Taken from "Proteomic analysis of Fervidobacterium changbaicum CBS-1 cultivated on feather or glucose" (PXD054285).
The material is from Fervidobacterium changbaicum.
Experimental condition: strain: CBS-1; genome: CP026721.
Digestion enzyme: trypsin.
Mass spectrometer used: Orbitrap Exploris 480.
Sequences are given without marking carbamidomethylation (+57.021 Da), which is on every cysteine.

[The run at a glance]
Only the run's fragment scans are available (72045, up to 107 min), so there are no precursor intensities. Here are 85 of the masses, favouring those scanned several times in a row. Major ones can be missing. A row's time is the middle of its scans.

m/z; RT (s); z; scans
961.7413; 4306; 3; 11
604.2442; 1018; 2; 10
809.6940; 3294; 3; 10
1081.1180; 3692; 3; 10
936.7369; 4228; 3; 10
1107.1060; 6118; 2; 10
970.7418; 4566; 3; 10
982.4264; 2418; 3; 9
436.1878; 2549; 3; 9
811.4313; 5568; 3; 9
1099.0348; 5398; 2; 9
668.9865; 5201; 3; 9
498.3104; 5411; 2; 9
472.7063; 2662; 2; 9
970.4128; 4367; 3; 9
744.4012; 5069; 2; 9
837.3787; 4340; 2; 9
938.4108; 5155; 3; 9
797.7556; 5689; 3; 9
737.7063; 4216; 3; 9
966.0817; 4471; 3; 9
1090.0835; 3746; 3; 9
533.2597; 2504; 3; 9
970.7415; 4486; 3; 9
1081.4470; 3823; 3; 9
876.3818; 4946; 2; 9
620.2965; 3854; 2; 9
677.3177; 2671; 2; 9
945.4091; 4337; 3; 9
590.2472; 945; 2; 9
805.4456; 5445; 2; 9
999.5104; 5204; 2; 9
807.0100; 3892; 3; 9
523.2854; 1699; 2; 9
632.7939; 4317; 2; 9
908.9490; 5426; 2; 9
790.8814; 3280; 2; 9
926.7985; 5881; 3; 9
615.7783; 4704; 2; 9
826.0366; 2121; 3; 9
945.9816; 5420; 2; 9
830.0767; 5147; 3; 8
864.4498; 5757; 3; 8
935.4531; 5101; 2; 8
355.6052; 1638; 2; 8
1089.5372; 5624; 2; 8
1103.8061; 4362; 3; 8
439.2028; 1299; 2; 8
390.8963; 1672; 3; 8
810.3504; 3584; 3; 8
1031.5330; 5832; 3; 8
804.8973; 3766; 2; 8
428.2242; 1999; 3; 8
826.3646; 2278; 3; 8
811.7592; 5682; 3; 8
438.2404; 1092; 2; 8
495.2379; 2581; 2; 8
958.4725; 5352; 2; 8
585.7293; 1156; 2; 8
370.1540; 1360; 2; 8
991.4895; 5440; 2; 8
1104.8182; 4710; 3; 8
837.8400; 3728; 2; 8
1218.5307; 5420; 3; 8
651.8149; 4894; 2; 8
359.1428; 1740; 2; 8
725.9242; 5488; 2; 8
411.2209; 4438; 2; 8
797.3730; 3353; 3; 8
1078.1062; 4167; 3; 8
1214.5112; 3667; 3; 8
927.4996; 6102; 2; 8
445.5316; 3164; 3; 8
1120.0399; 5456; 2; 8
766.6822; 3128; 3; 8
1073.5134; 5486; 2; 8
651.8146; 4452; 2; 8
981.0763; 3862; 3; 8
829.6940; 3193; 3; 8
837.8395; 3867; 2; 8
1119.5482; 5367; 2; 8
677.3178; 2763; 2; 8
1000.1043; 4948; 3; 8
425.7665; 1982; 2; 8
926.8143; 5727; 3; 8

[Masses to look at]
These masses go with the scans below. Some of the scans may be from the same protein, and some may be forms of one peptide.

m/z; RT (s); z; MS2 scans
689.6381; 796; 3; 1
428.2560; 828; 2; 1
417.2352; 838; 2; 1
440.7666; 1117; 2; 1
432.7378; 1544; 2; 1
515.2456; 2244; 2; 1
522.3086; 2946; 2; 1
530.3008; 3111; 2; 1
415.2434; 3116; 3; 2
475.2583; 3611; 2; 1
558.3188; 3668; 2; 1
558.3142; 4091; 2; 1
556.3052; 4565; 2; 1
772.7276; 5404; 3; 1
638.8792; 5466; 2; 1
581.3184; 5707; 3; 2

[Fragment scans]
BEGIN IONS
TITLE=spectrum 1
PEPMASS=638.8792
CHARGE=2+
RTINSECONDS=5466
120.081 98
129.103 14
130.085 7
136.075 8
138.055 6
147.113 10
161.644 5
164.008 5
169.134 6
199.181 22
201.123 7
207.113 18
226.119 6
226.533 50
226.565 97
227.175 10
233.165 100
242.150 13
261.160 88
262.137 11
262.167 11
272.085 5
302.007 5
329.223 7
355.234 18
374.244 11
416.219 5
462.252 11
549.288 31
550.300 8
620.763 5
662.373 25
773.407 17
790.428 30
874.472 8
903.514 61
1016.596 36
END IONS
Fragment annotation: [(233.165, "a2"), (120.081, "immonium F"), (261.160, "b2"), (903.514, "y8"), (1016.596, "y9"), (549.288, "y5"), (790.428, "y7"), (662.373, "y6"), (199.181, "internal LI-CO"), (355.234, "internal ILQ"), (773.407, "y7-NH3"), (129.103, "y1-H2O"), (242.150, "internal LQ"), (374.244, "b3"), (262.137, "y2"), (462.252, "y4"), (147.113, "y1"), (227.175, "internal LI"), (201.123, "internal IS"), (130.085, "y1-NH3")]
ID: FLILQISSLDK (confident)
From: Class I SAM-dependent rRNA methyltransferase (CBS1_01680, A0ABX5QQE6)

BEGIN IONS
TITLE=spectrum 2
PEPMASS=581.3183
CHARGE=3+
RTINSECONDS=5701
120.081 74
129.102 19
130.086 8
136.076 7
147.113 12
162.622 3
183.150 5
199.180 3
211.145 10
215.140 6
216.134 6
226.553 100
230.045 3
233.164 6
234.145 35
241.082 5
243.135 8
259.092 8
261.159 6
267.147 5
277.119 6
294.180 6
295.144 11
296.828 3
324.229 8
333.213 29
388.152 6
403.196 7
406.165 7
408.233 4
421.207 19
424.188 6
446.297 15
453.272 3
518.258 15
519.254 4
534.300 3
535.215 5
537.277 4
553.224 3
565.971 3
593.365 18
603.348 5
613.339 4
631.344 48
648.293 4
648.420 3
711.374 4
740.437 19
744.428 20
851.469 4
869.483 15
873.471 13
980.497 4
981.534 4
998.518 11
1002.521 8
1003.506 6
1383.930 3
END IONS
Fragment annotation: [(120.081, "immonium F"), (631.344, "b5"), (234.145, "y2"), (333.213, "y3"), (744.428, "b6"), (421.207, "b3"), (740.437, "y6"), (129.102, "y1-H2O"), (593.365, "y5"), (446.297, "y4"), (518.258, "b4"), (869.483, "y7"), (873.471, "b7"), (147.113, "y1"), (998.518, "y8"), (295.144, "internal FF"), (211.145, "internal PL"), (324.229, "internal PLL"), (243.135, "internal LE"), (1002.521, "b8"), (130.086, "y1-NH3"), (259.092, "internal EE"), (136.076, "immonium Y"), (403.196, "b3-H2O"), (233.164, "internal FI-CO"), (215.140, "y4-NH3^2"), (277.119, "internal EF"), (216.134, "y2-H2O"), (424.188, "internal EFF"), (261.159, "internal FI"), (267.147, "internal FF-CO"), (183.150, "internal PL-CO"), (603.348, "a5"), (241.082, "internal EE-H2O"), (851.469, "y7-H2O"), (613.339, "b5-H2O"), (453.272, "internal EPLL")]
ID: KYEPLLEEFFIVSK (confident)
From: Isoleucine--tRNA ligase (ileS, A0ABX5QSI5)

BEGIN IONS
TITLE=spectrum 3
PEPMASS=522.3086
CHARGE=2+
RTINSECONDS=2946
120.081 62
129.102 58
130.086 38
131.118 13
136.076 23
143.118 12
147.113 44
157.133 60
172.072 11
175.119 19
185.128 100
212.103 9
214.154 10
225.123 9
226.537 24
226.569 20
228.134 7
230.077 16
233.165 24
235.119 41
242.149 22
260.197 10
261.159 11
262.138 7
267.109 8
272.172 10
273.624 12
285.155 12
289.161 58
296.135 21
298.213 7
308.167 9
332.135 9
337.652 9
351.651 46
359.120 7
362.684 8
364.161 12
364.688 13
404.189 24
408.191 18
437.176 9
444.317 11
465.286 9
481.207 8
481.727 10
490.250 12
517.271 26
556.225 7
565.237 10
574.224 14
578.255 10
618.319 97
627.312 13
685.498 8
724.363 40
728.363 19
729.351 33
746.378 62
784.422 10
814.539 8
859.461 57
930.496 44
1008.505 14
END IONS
Fragment annotation: [(129.102, "y1-H2O"), (147.113, "y1"), (130.086, "y1-NH3"), (230.077, "b2"), (444.317, "y4"), (260.197, "y2"), (784.422, "b7"), (465.286, "y8^2"), (685.498, "y6"), (814.539, "y7"), (359.120, "b3")]
ID: NDELKALLK (probable)
From: Isoleucine--tRNA ligase (ileS, A0ABX5QSI5)
Probable co-eluting peptide: IALQTLDGGR, charge 2, m/z 522.30; its peaks: y1 175.119, b2 185.128, y3 289.161, b3 298.213, y4 404.189, y5 517.271, y6 618.319, y7 746.378, y8 859.461, y9 930.496

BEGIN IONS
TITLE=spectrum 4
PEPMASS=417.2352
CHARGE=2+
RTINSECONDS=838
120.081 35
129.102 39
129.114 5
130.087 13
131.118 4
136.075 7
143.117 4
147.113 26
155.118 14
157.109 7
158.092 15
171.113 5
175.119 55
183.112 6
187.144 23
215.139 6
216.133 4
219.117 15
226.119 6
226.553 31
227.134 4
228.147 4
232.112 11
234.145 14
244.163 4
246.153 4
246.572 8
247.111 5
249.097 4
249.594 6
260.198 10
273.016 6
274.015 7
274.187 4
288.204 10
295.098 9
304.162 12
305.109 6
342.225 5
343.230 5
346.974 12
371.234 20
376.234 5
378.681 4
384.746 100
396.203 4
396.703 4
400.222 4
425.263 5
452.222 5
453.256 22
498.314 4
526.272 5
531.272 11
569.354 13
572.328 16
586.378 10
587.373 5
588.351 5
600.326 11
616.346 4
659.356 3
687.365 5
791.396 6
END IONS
Fragment annotation: [(129.102, "y1-H2O"), (120.081, "immonium F"), (147.113, "y1"), (453.256, "b4"), (572.328, "a5"), (234.145, "y2"), (130.087, "y1-NH3"), (600.326, "b5"), (129.114, "a1"), (687.365, "b6"), (425.263, "a4"), (228.147, "b2"), (216.133, "y2-H2O"), (227.134, "b4^2"), (659.356, "y6-H2O")]
ID: RAPQFSK (unlikely)
From: Small ribosomal subunit protein uS9 (rpsI, A0ABX5QUE3), if the peptide is right

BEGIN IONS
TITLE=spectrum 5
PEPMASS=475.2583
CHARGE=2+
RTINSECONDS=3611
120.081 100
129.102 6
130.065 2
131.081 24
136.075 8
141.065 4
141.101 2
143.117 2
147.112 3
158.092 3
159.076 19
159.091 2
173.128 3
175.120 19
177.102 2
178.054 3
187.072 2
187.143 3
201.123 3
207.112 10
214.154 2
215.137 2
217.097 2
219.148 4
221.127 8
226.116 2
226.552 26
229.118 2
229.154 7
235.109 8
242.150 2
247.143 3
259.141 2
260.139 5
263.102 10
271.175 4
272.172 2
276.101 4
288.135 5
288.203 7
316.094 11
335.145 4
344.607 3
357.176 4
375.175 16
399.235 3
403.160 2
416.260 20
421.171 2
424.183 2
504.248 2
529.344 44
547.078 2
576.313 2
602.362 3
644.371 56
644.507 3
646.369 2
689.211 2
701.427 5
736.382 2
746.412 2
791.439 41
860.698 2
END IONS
Fragment annotation: [(120.081, "immonium F"), (644.371, "y5"), (529.344, "y4"), (791.439, "y6"), (131.081, "a2"), (416.260, "y3"), (159.076, "b2"), (175.120, "y1"), (263.102, "internal FD"), (235.109, "internal FD-CO"), (288.203, "y2"), (288.135, "b3-H2O"), (271.175, "y2-NH3"), (357.176, "internal DIQ"), (141.065, "b2-H2O"), (158.092, "y1-NH3"), (399.235, "y3-NH3"), (201.123, "internal DI-CO"), (403.160, "b4-H2O"), (229.118, "internal DI"), (504.248, "internal FDIQ"), (242.150, "internal IQ"), (214.154, "internal IQ-CO"), (421.171, "b4")]
ID: GTFDIQIR (confident)
From: Small ribosomal subunit protein uS9 (rpsI, A0ABX5QUE3)

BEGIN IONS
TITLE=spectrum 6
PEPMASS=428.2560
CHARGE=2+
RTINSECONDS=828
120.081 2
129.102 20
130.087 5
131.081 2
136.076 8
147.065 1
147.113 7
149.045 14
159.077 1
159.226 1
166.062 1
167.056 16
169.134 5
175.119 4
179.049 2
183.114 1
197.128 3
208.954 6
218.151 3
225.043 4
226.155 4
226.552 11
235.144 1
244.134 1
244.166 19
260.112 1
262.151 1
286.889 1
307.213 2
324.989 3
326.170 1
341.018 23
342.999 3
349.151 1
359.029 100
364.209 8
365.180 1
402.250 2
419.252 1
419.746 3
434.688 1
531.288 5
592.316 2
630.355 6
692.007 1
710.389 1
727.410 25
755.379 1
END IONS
Fragment annotation: [(727.410, "y6"), (364.209, "y6^2"), (630.355, "y5"), (531.288, "y4"), (175.119, "y1"), (226.155, "b2"), (419.746, "precursor-NH3^2"), (307.213, "b3-H2O"), (402.250, "y3"), (419.252, "precursor-H2O^2"), (710.389, "y6-NH3")]
ID: KPVEINR (confident)
From: Class I SAM-dependent rRNA methyltransferase (CBS1_01680, A0ABX5QQE6)

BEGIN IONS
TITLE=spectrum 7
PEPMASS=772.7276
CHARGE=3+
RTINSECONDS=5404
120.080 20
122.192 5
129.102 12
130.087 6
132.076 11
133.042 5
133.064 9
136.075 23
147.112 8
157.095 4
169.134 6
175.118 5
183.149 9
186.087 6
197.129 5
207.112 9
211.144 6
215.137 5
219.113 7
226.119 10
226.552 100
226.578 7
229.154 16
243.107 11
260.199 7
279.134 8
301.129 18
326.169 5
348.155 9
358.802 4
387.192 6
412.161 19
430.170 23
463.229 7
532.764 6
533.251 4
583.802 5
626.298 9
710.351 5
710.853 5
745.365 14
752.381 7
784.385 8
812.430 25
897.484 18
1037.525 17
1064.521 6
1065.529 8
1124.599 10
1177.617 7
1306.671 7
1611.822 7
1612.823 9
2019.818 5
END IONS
Fragment annotation: [(136.075, "immonium Y"), (897.484, "y7"), (1037.525, "y17^2"), (129.102, "y1-H2O"), (243.107, "b3"), (1124.599, "y9"), (1612.823, "y13 13C"), (784.385, "y6"), (147.112, "y1"), (463.229, "internal PIDH"), (260.199, "y2"), (1611.822, "y13"), (130.087, "y1-NH3"), (710.853, "b13^2 13C"), (710.351, "b13^2"), (326.169, "internal PID")]
ID: GGQPIDHPQVYNILETMYLK (probable)
From: Class I SAM-dependent rRNA methyltransferase (CBS1_01680, A0ABX5QQE6)

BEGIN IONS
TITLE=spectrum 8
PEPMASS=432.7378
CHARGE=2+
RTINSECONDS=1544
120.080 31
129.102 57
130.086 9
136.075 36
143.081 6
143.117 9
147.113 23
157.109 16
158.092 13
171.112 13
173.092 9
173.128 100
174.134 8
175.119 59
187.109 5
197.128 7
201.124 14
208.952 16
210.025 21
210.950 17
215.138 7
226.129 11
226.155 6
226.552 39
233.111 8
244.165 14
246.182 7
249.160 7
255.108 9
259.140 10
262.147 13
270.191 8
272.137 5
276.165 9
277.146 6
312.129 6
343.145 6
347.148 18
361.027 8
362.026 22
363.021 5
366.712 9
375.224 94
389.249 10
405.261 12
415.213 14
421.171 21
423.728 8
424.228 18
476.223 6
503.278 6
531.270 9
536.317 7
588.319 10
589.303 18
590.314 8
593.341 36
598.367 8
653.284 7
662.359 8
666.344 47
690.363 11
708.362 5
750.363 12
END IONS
Fragment annotation: [(375.224, "y6^2"), (175.119, "y1"), (593.341, "y5"), (120.080, "immonium F"), (424.228, "precursor-NH3^2"), (589.303, "b5"), (157.109, "y1-H2O"), (158.092, "y1-NH3"), (690.363, "b6"), (259.140, "y2-NH3"), (389.249, "y3"), (366.712, "y6-NH3^2"), (276.165, "y2"), (255.108, "b2-NH3"), (423.728, "precursor-H2O^2"), (662.359, "a6"), (536.317, "y4"), (476.223, "b4"), (312.129, "b3-NH3"), (272.137, "b2")]
ID: DRGFLTR (confident)
From: Small ribosomal subunit protein uS9 (rpsI, A0ABX5QUE3)

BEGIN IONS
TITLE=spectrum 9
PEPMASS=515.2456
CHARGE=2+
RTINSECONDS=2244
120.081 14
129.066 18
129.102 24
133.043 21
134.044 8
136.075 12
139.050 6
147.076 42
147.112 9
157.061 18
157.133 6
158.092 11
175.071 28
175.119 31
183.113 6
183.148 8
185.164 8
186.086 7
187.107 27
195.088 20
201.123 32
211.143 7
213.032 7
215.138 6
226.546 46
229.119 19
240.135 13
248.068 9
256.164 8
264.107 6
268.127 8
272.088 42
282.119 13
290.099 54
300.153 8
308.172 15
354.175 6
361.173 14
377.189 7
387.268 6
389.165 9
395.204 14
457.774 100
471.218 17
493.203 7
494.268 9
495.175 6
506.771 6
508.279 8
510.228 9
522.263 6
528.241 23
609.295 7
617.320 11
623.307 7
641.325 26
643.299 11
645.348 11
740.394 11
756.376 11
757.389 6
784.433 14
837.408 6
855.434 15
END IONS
Fragment annotation: [(290.099, "b3"), (272.088, "b3-H2O"), (147.076, "a2"), (175.071, "b2"), (641.325, "y6"), (528.241, "y5"), (229.119, "y2-H2O"), (157.061, "b2-H2O"), (471.218, "y4"), (308.172, "internal IGH"), (361.173, "a4"), (395.204, "internal IGHS"), (282.119, "internal GHS"), (740.394, "y7"), (510.228, "y5-H2O"), (389.165, "b4"), (134.044, "y1"), (837.408, "y8-H2O"), (264.107, "internal GHS-H2O")]
ID: SSDVIGHSLD (confident)
From: Isoleucine--tRNA ligase (ileS, A0ABX5QSI5)

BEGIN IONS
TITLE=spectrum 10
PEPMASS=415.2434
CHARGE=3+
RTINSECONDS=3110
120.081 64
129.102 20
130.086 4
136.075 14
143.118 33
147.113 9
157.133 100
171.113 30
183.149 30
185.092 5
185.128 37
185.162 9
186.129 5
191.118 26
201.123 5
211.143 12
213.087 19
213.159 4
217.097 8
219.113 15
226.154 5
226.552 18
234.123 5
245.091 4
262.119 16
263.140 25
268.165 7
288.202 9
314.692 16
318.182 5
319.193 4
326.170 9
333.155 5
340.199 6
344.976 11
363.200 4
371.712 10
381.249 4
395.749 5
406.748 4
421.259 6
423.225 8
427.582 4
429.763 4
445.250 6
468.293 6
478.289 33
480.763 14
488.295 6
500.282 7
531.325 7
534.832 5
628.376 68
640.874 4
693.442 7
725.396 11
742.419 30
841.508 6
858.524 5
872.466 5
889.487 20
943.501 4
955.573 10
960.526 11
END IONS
Fragment annotation: [(157.133, "a2"), (628.376, "y5"), (120.081, "immonium F"), (185.128, "b2"), (143.118, "internal VA-CO"), (742.419, "y6"), (171.113, "internal VA"), (191.118, "internal AF-CO"), (129.102, "y1-H2O"), (889.487, "y7"), (213.087, "internal PD"), (262.119, "internal FN"), (314.692, "y5^2"), (219.113, "internal AF"), (480.763, "y8^2"), (960.526, "y8"), (725.396, "y6-NH3"), (371.712, "y6^2"), (147.113, "y1"), (326.170, "internal PDL"), (531.325, "y4"), (445.250, "y7^2"), (234.123, "internal FN-CO"), (333.155, "internal AFN"), (185.092, "internal PD-CO"), (318.182, "internal VAF"), (872.466, "y7-NH3"), (130.086, "y1-NH3"), (213.159, "internal LV"), (363.200, "y6-NH3^2"), (943.501, "y8-NH3")]
ID: ALVAFNPDLRK (confident)
From: Small ribosomal subunit protein uS9 (rpsI, A0ABX5QUE3)

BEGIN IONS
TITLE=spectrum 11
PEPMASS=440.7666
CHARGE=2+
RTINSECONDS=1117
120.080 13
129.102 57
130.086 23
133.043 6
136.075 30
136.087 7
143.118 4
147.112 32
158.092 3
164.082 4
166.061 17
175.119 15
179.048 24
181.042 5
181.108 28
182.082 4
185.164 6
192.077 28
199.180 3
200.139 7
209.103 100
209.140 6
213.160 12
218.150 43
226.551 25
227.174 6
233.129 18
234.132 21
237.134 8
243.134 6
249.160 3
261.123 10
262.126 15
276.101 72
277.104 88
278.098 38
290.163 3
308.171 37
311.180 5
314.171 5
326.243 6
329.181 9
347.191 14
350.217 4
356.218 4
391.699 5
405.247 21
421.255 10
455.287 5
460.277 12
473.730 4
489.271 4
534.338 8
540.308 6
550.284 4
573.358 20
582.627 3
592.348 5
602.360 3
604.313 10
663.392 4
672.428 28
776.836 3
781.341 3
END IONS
Fragment annotation: [(209.103, "b2"), (129.102, "y1-H2O"), (218.150, "y2"), (308.171, "b3"), (147.112, "y1"), (181.108, "a2"), (672.428, "y6"), (130.086, "y1-NH3"), (405.247, "y7^2"), (573.358, "y5"), (347.191, "y3"), (460.277, "y4"), (421.255, "b4"), (329.181, "y3-H2O"), (534.338, "b5"), (200.139, "y2-H2O"), (326.243, "internal VII"), (455.287, "internal VIIE"), (314.171, "internal IEA"), (350.217, "internal HVI"), (356.218, "internal IIE"), (290.163, "b3-H2O")]
ID: AHVIIEAK (confident)
From: Isoleucine--tRNA ligase (ileS, A0ABX5QSI5)

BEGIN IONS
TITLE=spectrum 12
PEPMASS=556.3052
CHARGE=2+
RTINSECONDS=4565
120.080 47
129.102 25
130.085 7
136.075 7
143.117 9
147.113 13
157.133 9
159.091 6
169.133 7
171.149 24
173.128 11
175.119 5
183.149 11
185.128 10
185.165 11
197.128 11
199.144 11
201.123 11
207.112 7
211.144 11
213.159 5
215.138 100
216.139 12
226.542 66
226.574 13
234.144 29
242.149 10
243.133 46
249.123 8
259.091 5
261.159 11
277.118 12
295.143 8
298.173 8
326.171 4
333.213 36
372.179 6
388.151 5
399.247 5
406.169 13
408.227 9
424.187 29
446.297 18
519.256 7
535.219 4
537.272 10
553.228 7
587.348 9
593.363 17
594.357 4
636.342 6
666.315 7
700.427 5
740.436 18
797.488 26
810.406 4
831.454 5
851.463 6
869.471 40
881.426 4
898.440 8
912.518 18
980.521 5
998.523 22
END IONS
Relative to scan 2, this peptide measures about 630.34 Da lighter. Recurring here: scan 2's y1, y2, y3, y4, y5, y6, y7 and y8. Moved by the same mass: that scan's b7 to 243.133 (b2 here), b8 to 372.179 (b3 here).
Fragment annotation: [(215.138, "a2"), (120.080, "immonium F"), (243.133, "b2"), (869.471, "y7"), (333.213, "y3"), (234.144, "y2"), (424.187, "internal EFF"), (129.102, "y1-H2O"), (998.523, "y8"), (740.436, "y6"), (446.297, "y4"), (593.363, "y5"), (147.113, "y1"), (277.118, "internal EF"), (216.139, "a2 13C"), (185.165, "internal IV-CO"), (261.159, "internal FI"), (537.272, "internal EFFI"), (408.227, "internal FFI"), (295.143, "internal FF"), (249.123, "internal EF-CO"), (553.228, "internal EEFF"), (666.315, "b5"), (130.085, "y1-NH3"), (851.463, "y7-H2O"), (372.179, "b3"), (213.159, "internal IV"), (259.091, "internal EE"), (980.521, "y8-H2O")]
ID: LEEFFIVSK (confident)
From: Isoleucine--tRNA ligase (ileS, A0ABX5QSI5)

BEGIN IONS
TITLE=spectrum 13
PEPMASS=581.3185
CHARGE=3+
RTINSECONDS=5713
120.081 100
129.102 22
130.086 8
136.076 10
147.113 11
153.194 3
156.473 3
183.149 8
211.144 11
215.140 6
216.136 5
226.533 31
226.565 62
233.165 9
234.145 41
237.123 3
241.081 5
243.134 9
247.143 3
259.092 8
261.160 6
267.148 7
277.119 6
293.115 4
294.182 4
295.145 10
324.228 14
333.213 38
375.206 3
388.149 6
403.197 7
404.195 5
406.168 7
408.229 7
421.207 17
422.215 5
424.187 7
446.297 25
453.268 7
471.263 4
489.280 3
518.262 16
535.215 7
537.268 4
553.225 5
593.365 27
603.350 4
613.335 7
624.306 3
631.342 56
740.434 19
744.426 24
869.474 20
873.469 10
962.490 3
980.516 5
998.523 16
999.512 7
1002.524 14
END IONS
The same precursor as scan 2 and at about the same time. Recurring here: scan 2's y1, y2, y3, y4, y5, y6, y7 and y8.
Fragment annotation: [(120.081, "immonium F"), (631.342, "b5"), (234.145, "y2"), (333.213, "y3"), (593.365, "y5"), (446.297, "y4"), (744.426, "b6"), (129.102, "y1-H2O"), (869.474, "y7"), (740.434, "y6"), (421.207, "b3"), (518.262, "b4"), (998.523, "y8"), (1002.524, "b8"), (324.228, "internal PLL"), (147.113, "y1"), (211.144, "internal PL"), (873.469, "b7"), (295.145, "internal FF"), (136.076, "immonium Y"), (243.134, "internal LE"), (233.165, "internal FI-CO"), (183.149, "internal PL-CO"), (130.086, "y1-NH3"), (259.092, "internal EE"), (453.268, "internal EPLL"), (403.197, "b3-H2O"), (408.229, "internal FFI"), (424.187, "internal EFF"), (267.148, "internal FF-CO"), (613.335, "b5-H2O"), (215.140, "y4-NH3^2"), (261.160, "internal FI"), (277.119, "internal EF"), (980.516, "y8-H2O"), (216.136, "y2-H2O"), (553.225, "internal EEFF"), (241.081, "internal EE-H2O"), (293.115, "internal YE"), (603.350, "a5"), (537.268, "internal EFFI")]
ID: KYEPLLEEFFIVSK (confident)
From: Isoleucine--tRNA ligase (ileS, A0ABX5QSI5)

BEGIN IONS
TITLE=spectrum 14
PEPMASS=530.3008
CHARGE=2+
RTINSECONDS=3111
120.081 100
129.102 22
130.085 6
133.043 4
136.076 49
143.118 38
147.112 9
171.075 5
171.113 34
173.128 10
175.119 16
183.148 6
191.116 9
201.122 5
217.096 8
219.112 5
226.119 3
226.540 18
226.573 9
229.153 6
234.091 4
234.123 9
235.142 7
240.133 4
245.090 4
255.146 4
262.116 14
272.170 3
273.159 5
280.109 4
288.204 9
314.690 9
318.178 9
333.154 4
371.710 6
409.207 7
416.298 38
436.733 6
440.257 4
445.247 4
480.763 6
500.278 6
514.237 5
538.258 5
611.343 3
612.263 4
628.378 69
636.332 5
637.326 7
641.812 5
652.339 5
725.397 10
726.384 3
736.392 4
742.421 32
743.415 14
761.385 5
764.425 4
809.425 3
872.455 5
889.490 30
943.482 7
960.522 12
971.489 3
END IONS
Compared with scan 10, the neutral mass is about 184.12 Da lighter. The peaks in common include scan 10's y5, y5^2, y6, y6^2, y7, y7^2, y8 and y8^2.
Fragment annotation: [(120.081, "immonium F"), (628.378, "y5"), (143.118, "a2"), (416.298, "y3"), (171.113, "b2"), (742.421, "y6"), (889.490, "y7"), (129.102, "y1-H2O"), (262.116, "internal FN"), (960.522, "y8"), (725.397, "y6-NH3"), (318.178, "b3"), (314.690, "y5^2"), (191.116, "internal AF-CO"), (234.123, "internal FN-CO"), (147.112, "y1"), (943.482, "y8-NH3"), (130.085, "y1-NH3"), (371.710, "y6^2"), (436.733, "y7-NH3^2"), (480.763, "y8^2"), (872.455, "y7-NH3"), (219.112, "internal AF"), (445.247, "y7^2"), (333.154, "internal AFN"), (611.343, "y5-NH3")]
ID: VAFNPDLRK (confident)
From: Small ribosomal subunit protein uS9 (rpsI, A0ABX5QUE3)

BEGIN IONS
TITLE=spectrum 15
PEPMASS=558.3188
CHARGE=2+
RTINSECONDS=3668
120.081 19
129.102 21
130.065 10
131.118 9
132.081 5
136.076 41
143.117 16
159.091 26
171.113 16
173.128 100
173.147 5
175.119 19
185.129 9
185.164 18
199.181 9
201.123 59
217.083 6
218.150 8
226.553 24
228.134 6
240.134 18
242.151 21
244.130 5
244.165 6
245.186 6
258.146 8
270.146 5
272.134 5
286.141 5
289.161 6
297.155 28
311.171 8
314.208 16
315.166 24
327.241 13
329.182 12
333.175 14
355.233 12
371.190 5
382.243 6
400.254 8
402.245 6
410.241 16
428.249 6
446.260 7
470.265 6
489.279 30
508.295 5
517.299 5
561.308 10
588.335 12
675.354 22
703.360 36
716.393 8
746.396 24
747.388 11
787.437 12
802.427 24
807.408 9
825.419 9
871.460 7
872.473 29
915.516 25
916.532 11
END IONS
Fragment annotation: [(173.128, "a2"), (201.123, "b2"), (703.360, "y7"), (915.516, "y9"), (315.166, "y3-H2O"), (802.427, "y8"), (129.102, "y1-H2O"), (314.208, "b3"), (333.175, "y3"), (588.335, "y6"), (218.150, "y2"), (446.260, "y4"), (428.249, "y4-H2O"), (286.141, "internal VDA"), (517.299, "y5"), (371.190, "internal DAAI")]
ID: SILVDAAIDAK (confident)
From: Class I SAM-dependent rRNA methyltransferase (CBS1_01680, A0ABX5QQE6)

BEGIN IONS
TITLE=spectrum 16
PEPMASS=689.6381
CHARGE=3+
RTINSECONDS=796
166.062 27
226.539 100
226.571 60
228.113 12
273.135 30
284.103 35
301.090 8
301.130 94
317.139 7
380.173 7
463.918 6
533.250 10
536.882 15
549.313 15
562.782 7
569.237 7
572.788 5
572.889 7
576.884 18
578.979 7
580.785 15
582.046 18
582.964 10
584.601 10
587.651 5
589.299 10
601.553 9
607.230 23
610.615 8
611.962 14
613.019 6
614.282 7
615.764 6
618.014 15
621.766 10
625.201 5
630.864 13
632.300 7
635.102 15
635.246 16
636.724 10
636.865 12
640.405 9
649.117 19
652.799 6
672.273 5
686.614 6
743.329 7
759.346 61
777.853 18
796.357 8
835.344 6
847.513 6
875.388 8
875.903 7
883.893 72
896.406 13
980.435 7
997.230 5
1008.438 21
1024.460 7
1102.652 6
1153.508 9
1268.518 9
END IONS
Fragment annotation: [(301.130, "b2"), (883.893, "y15^2"), (759.346, "y6"), (273.135, "a2"), (777.853, "y13^2"), (896.406, "y7"), (533.250, "y4"), (1153.508, "y9"), (1024.460, "y8"), (380.173, "y6^2"), (614.282, "internal PDTGKD")]
ID: YHPDTGKDEQHPETCPR (confident)
From: Isoleucine--tRNA ligase (ileS, A0ABX5QSI5)

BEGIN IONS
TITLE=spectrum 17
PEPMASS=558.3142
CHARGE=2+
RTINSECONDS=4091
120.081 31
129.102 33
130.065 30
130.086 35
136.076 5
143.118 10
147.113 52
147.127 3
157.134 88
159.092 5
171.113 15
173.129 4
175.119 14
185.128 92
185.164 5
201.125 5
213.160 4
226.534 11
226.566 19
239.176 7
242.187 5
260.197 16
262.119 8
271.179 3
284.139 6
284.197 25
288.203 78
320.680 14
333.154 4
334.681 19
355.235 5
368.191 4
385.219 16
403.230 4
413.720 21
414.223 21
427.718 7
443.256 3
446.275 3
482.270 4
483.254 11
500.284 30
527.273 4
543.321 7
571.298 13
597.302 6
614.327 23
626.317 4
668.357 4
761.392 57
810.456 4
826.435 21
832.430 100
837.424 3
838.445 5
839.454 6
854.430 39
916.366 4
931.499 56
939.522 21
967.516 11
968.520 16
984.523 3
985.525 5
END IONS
Compared with scan 10, the neutral mass is about 128.09 Da lighter. The peaks in common include that scan's b2. Moved by the same mass: scan 10's y4 to 403.230 (y3 here), y5 to 500.284 (y4 here), y6 to 614.327 (y5 here), y7 to 761.392 (y6 here), y8 to 832.430 (y7 here).
Fragment annotation: [(832.430, "y7"), (185.128, "b2"), (157.134, "a2"), (288.203, "y2"), (761.392, "y6"), (931.499, "y8"), (120.081, "immonium F"), (500.284, "y4"), (284.197, "b3"), (614.327, "y5"), (385.219, "y3-H2O"), (171.113, "internal VA"), (175.119, "y1"), (483.254, "y4-NH3"), (143.118, "internal VA-CO"), (262.119, "internal FN"), (597.302, "y5-NH3"), (355.235, "b4"), (185.164, "internal LV-CO"), (333.154, "internal AFN"), (213.160, "internal LV"), (482.270, "y4-H2O"), (403.230, "y3"), (271.179, "y2-NH3")]
ID: ALVAFNPDLR (confident)
From: Small ribosomal subunit protein uS9 (rpsI, A0ABX5QUE3)

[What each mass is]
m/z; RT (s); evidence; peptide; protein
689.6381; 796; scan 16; YHPDTGKDEQHPETCPR; ileS
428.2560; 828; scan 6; KPVEINR; Class I SAM-dependent rRNA methyltransferase (A0ABX5QQE6)
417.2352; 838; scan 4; RAPQFSK (only a guess); rpsI, if the peptide is right
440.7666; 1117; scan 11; AHVIIEAK; ileS
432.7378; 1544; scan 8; DRGFLTR; rpsI
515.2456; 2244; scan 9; SSDVIGHSLD; ileS
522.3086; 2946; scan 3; NDELKALLK; ileS
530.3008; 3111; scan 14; VAFNPDLRK; rpsI
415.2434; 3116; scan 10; ALVAFNPDLRK; rpsI
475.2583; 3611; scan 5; GTFDIQIR; rpsI
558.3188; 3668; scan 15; SILVDAAIDAK; Class I SAM-dependent rRNA methyltransferase (A0ABX5QQE6)
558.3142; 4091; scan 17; ALVAFNPDLR; rpsI
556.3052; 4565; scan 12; LEEFFIVSK; ileS
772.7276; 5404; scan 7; GGQPIDHPQVYNILETMYLK; Class I SAM-dependent rRNA methyltransferase (A0ABX5QQE6)
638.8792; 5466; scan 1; FLILQISSLDK; Class I SAM-dependent rRNA methyltransferase (A0ABX5QQE6)
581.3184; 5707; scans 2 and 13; KYEPLLEEFFIVSK; ileS

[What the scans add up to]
- Scans 1, 6, 7 and 15: 4 peptides of Class I SAM-dependent rRNA methyltransferase (CBS1_01680, A0ABX5QQE6). These scans cover residues 72-78, 348-358 and 367-397 of its 397 residues.
- Scans 2, 3, 9, 11, 12, 13 and 16: 6 peptides of Isoleucine--tRNA ligase (ileS, A0ABX5QSI5). These scans cover residues 813-853 and 886-902 of its 912 residues.
- Scans 5, 8, 10, 14 and 17: 5 peptides of Small ribosomal subunit protein uS9 (rpsI, A0ABX5QUE3). These scans cover residues 61-68, 88-98 and 102-108 of its 132 residues. Scan 4 may belong here too.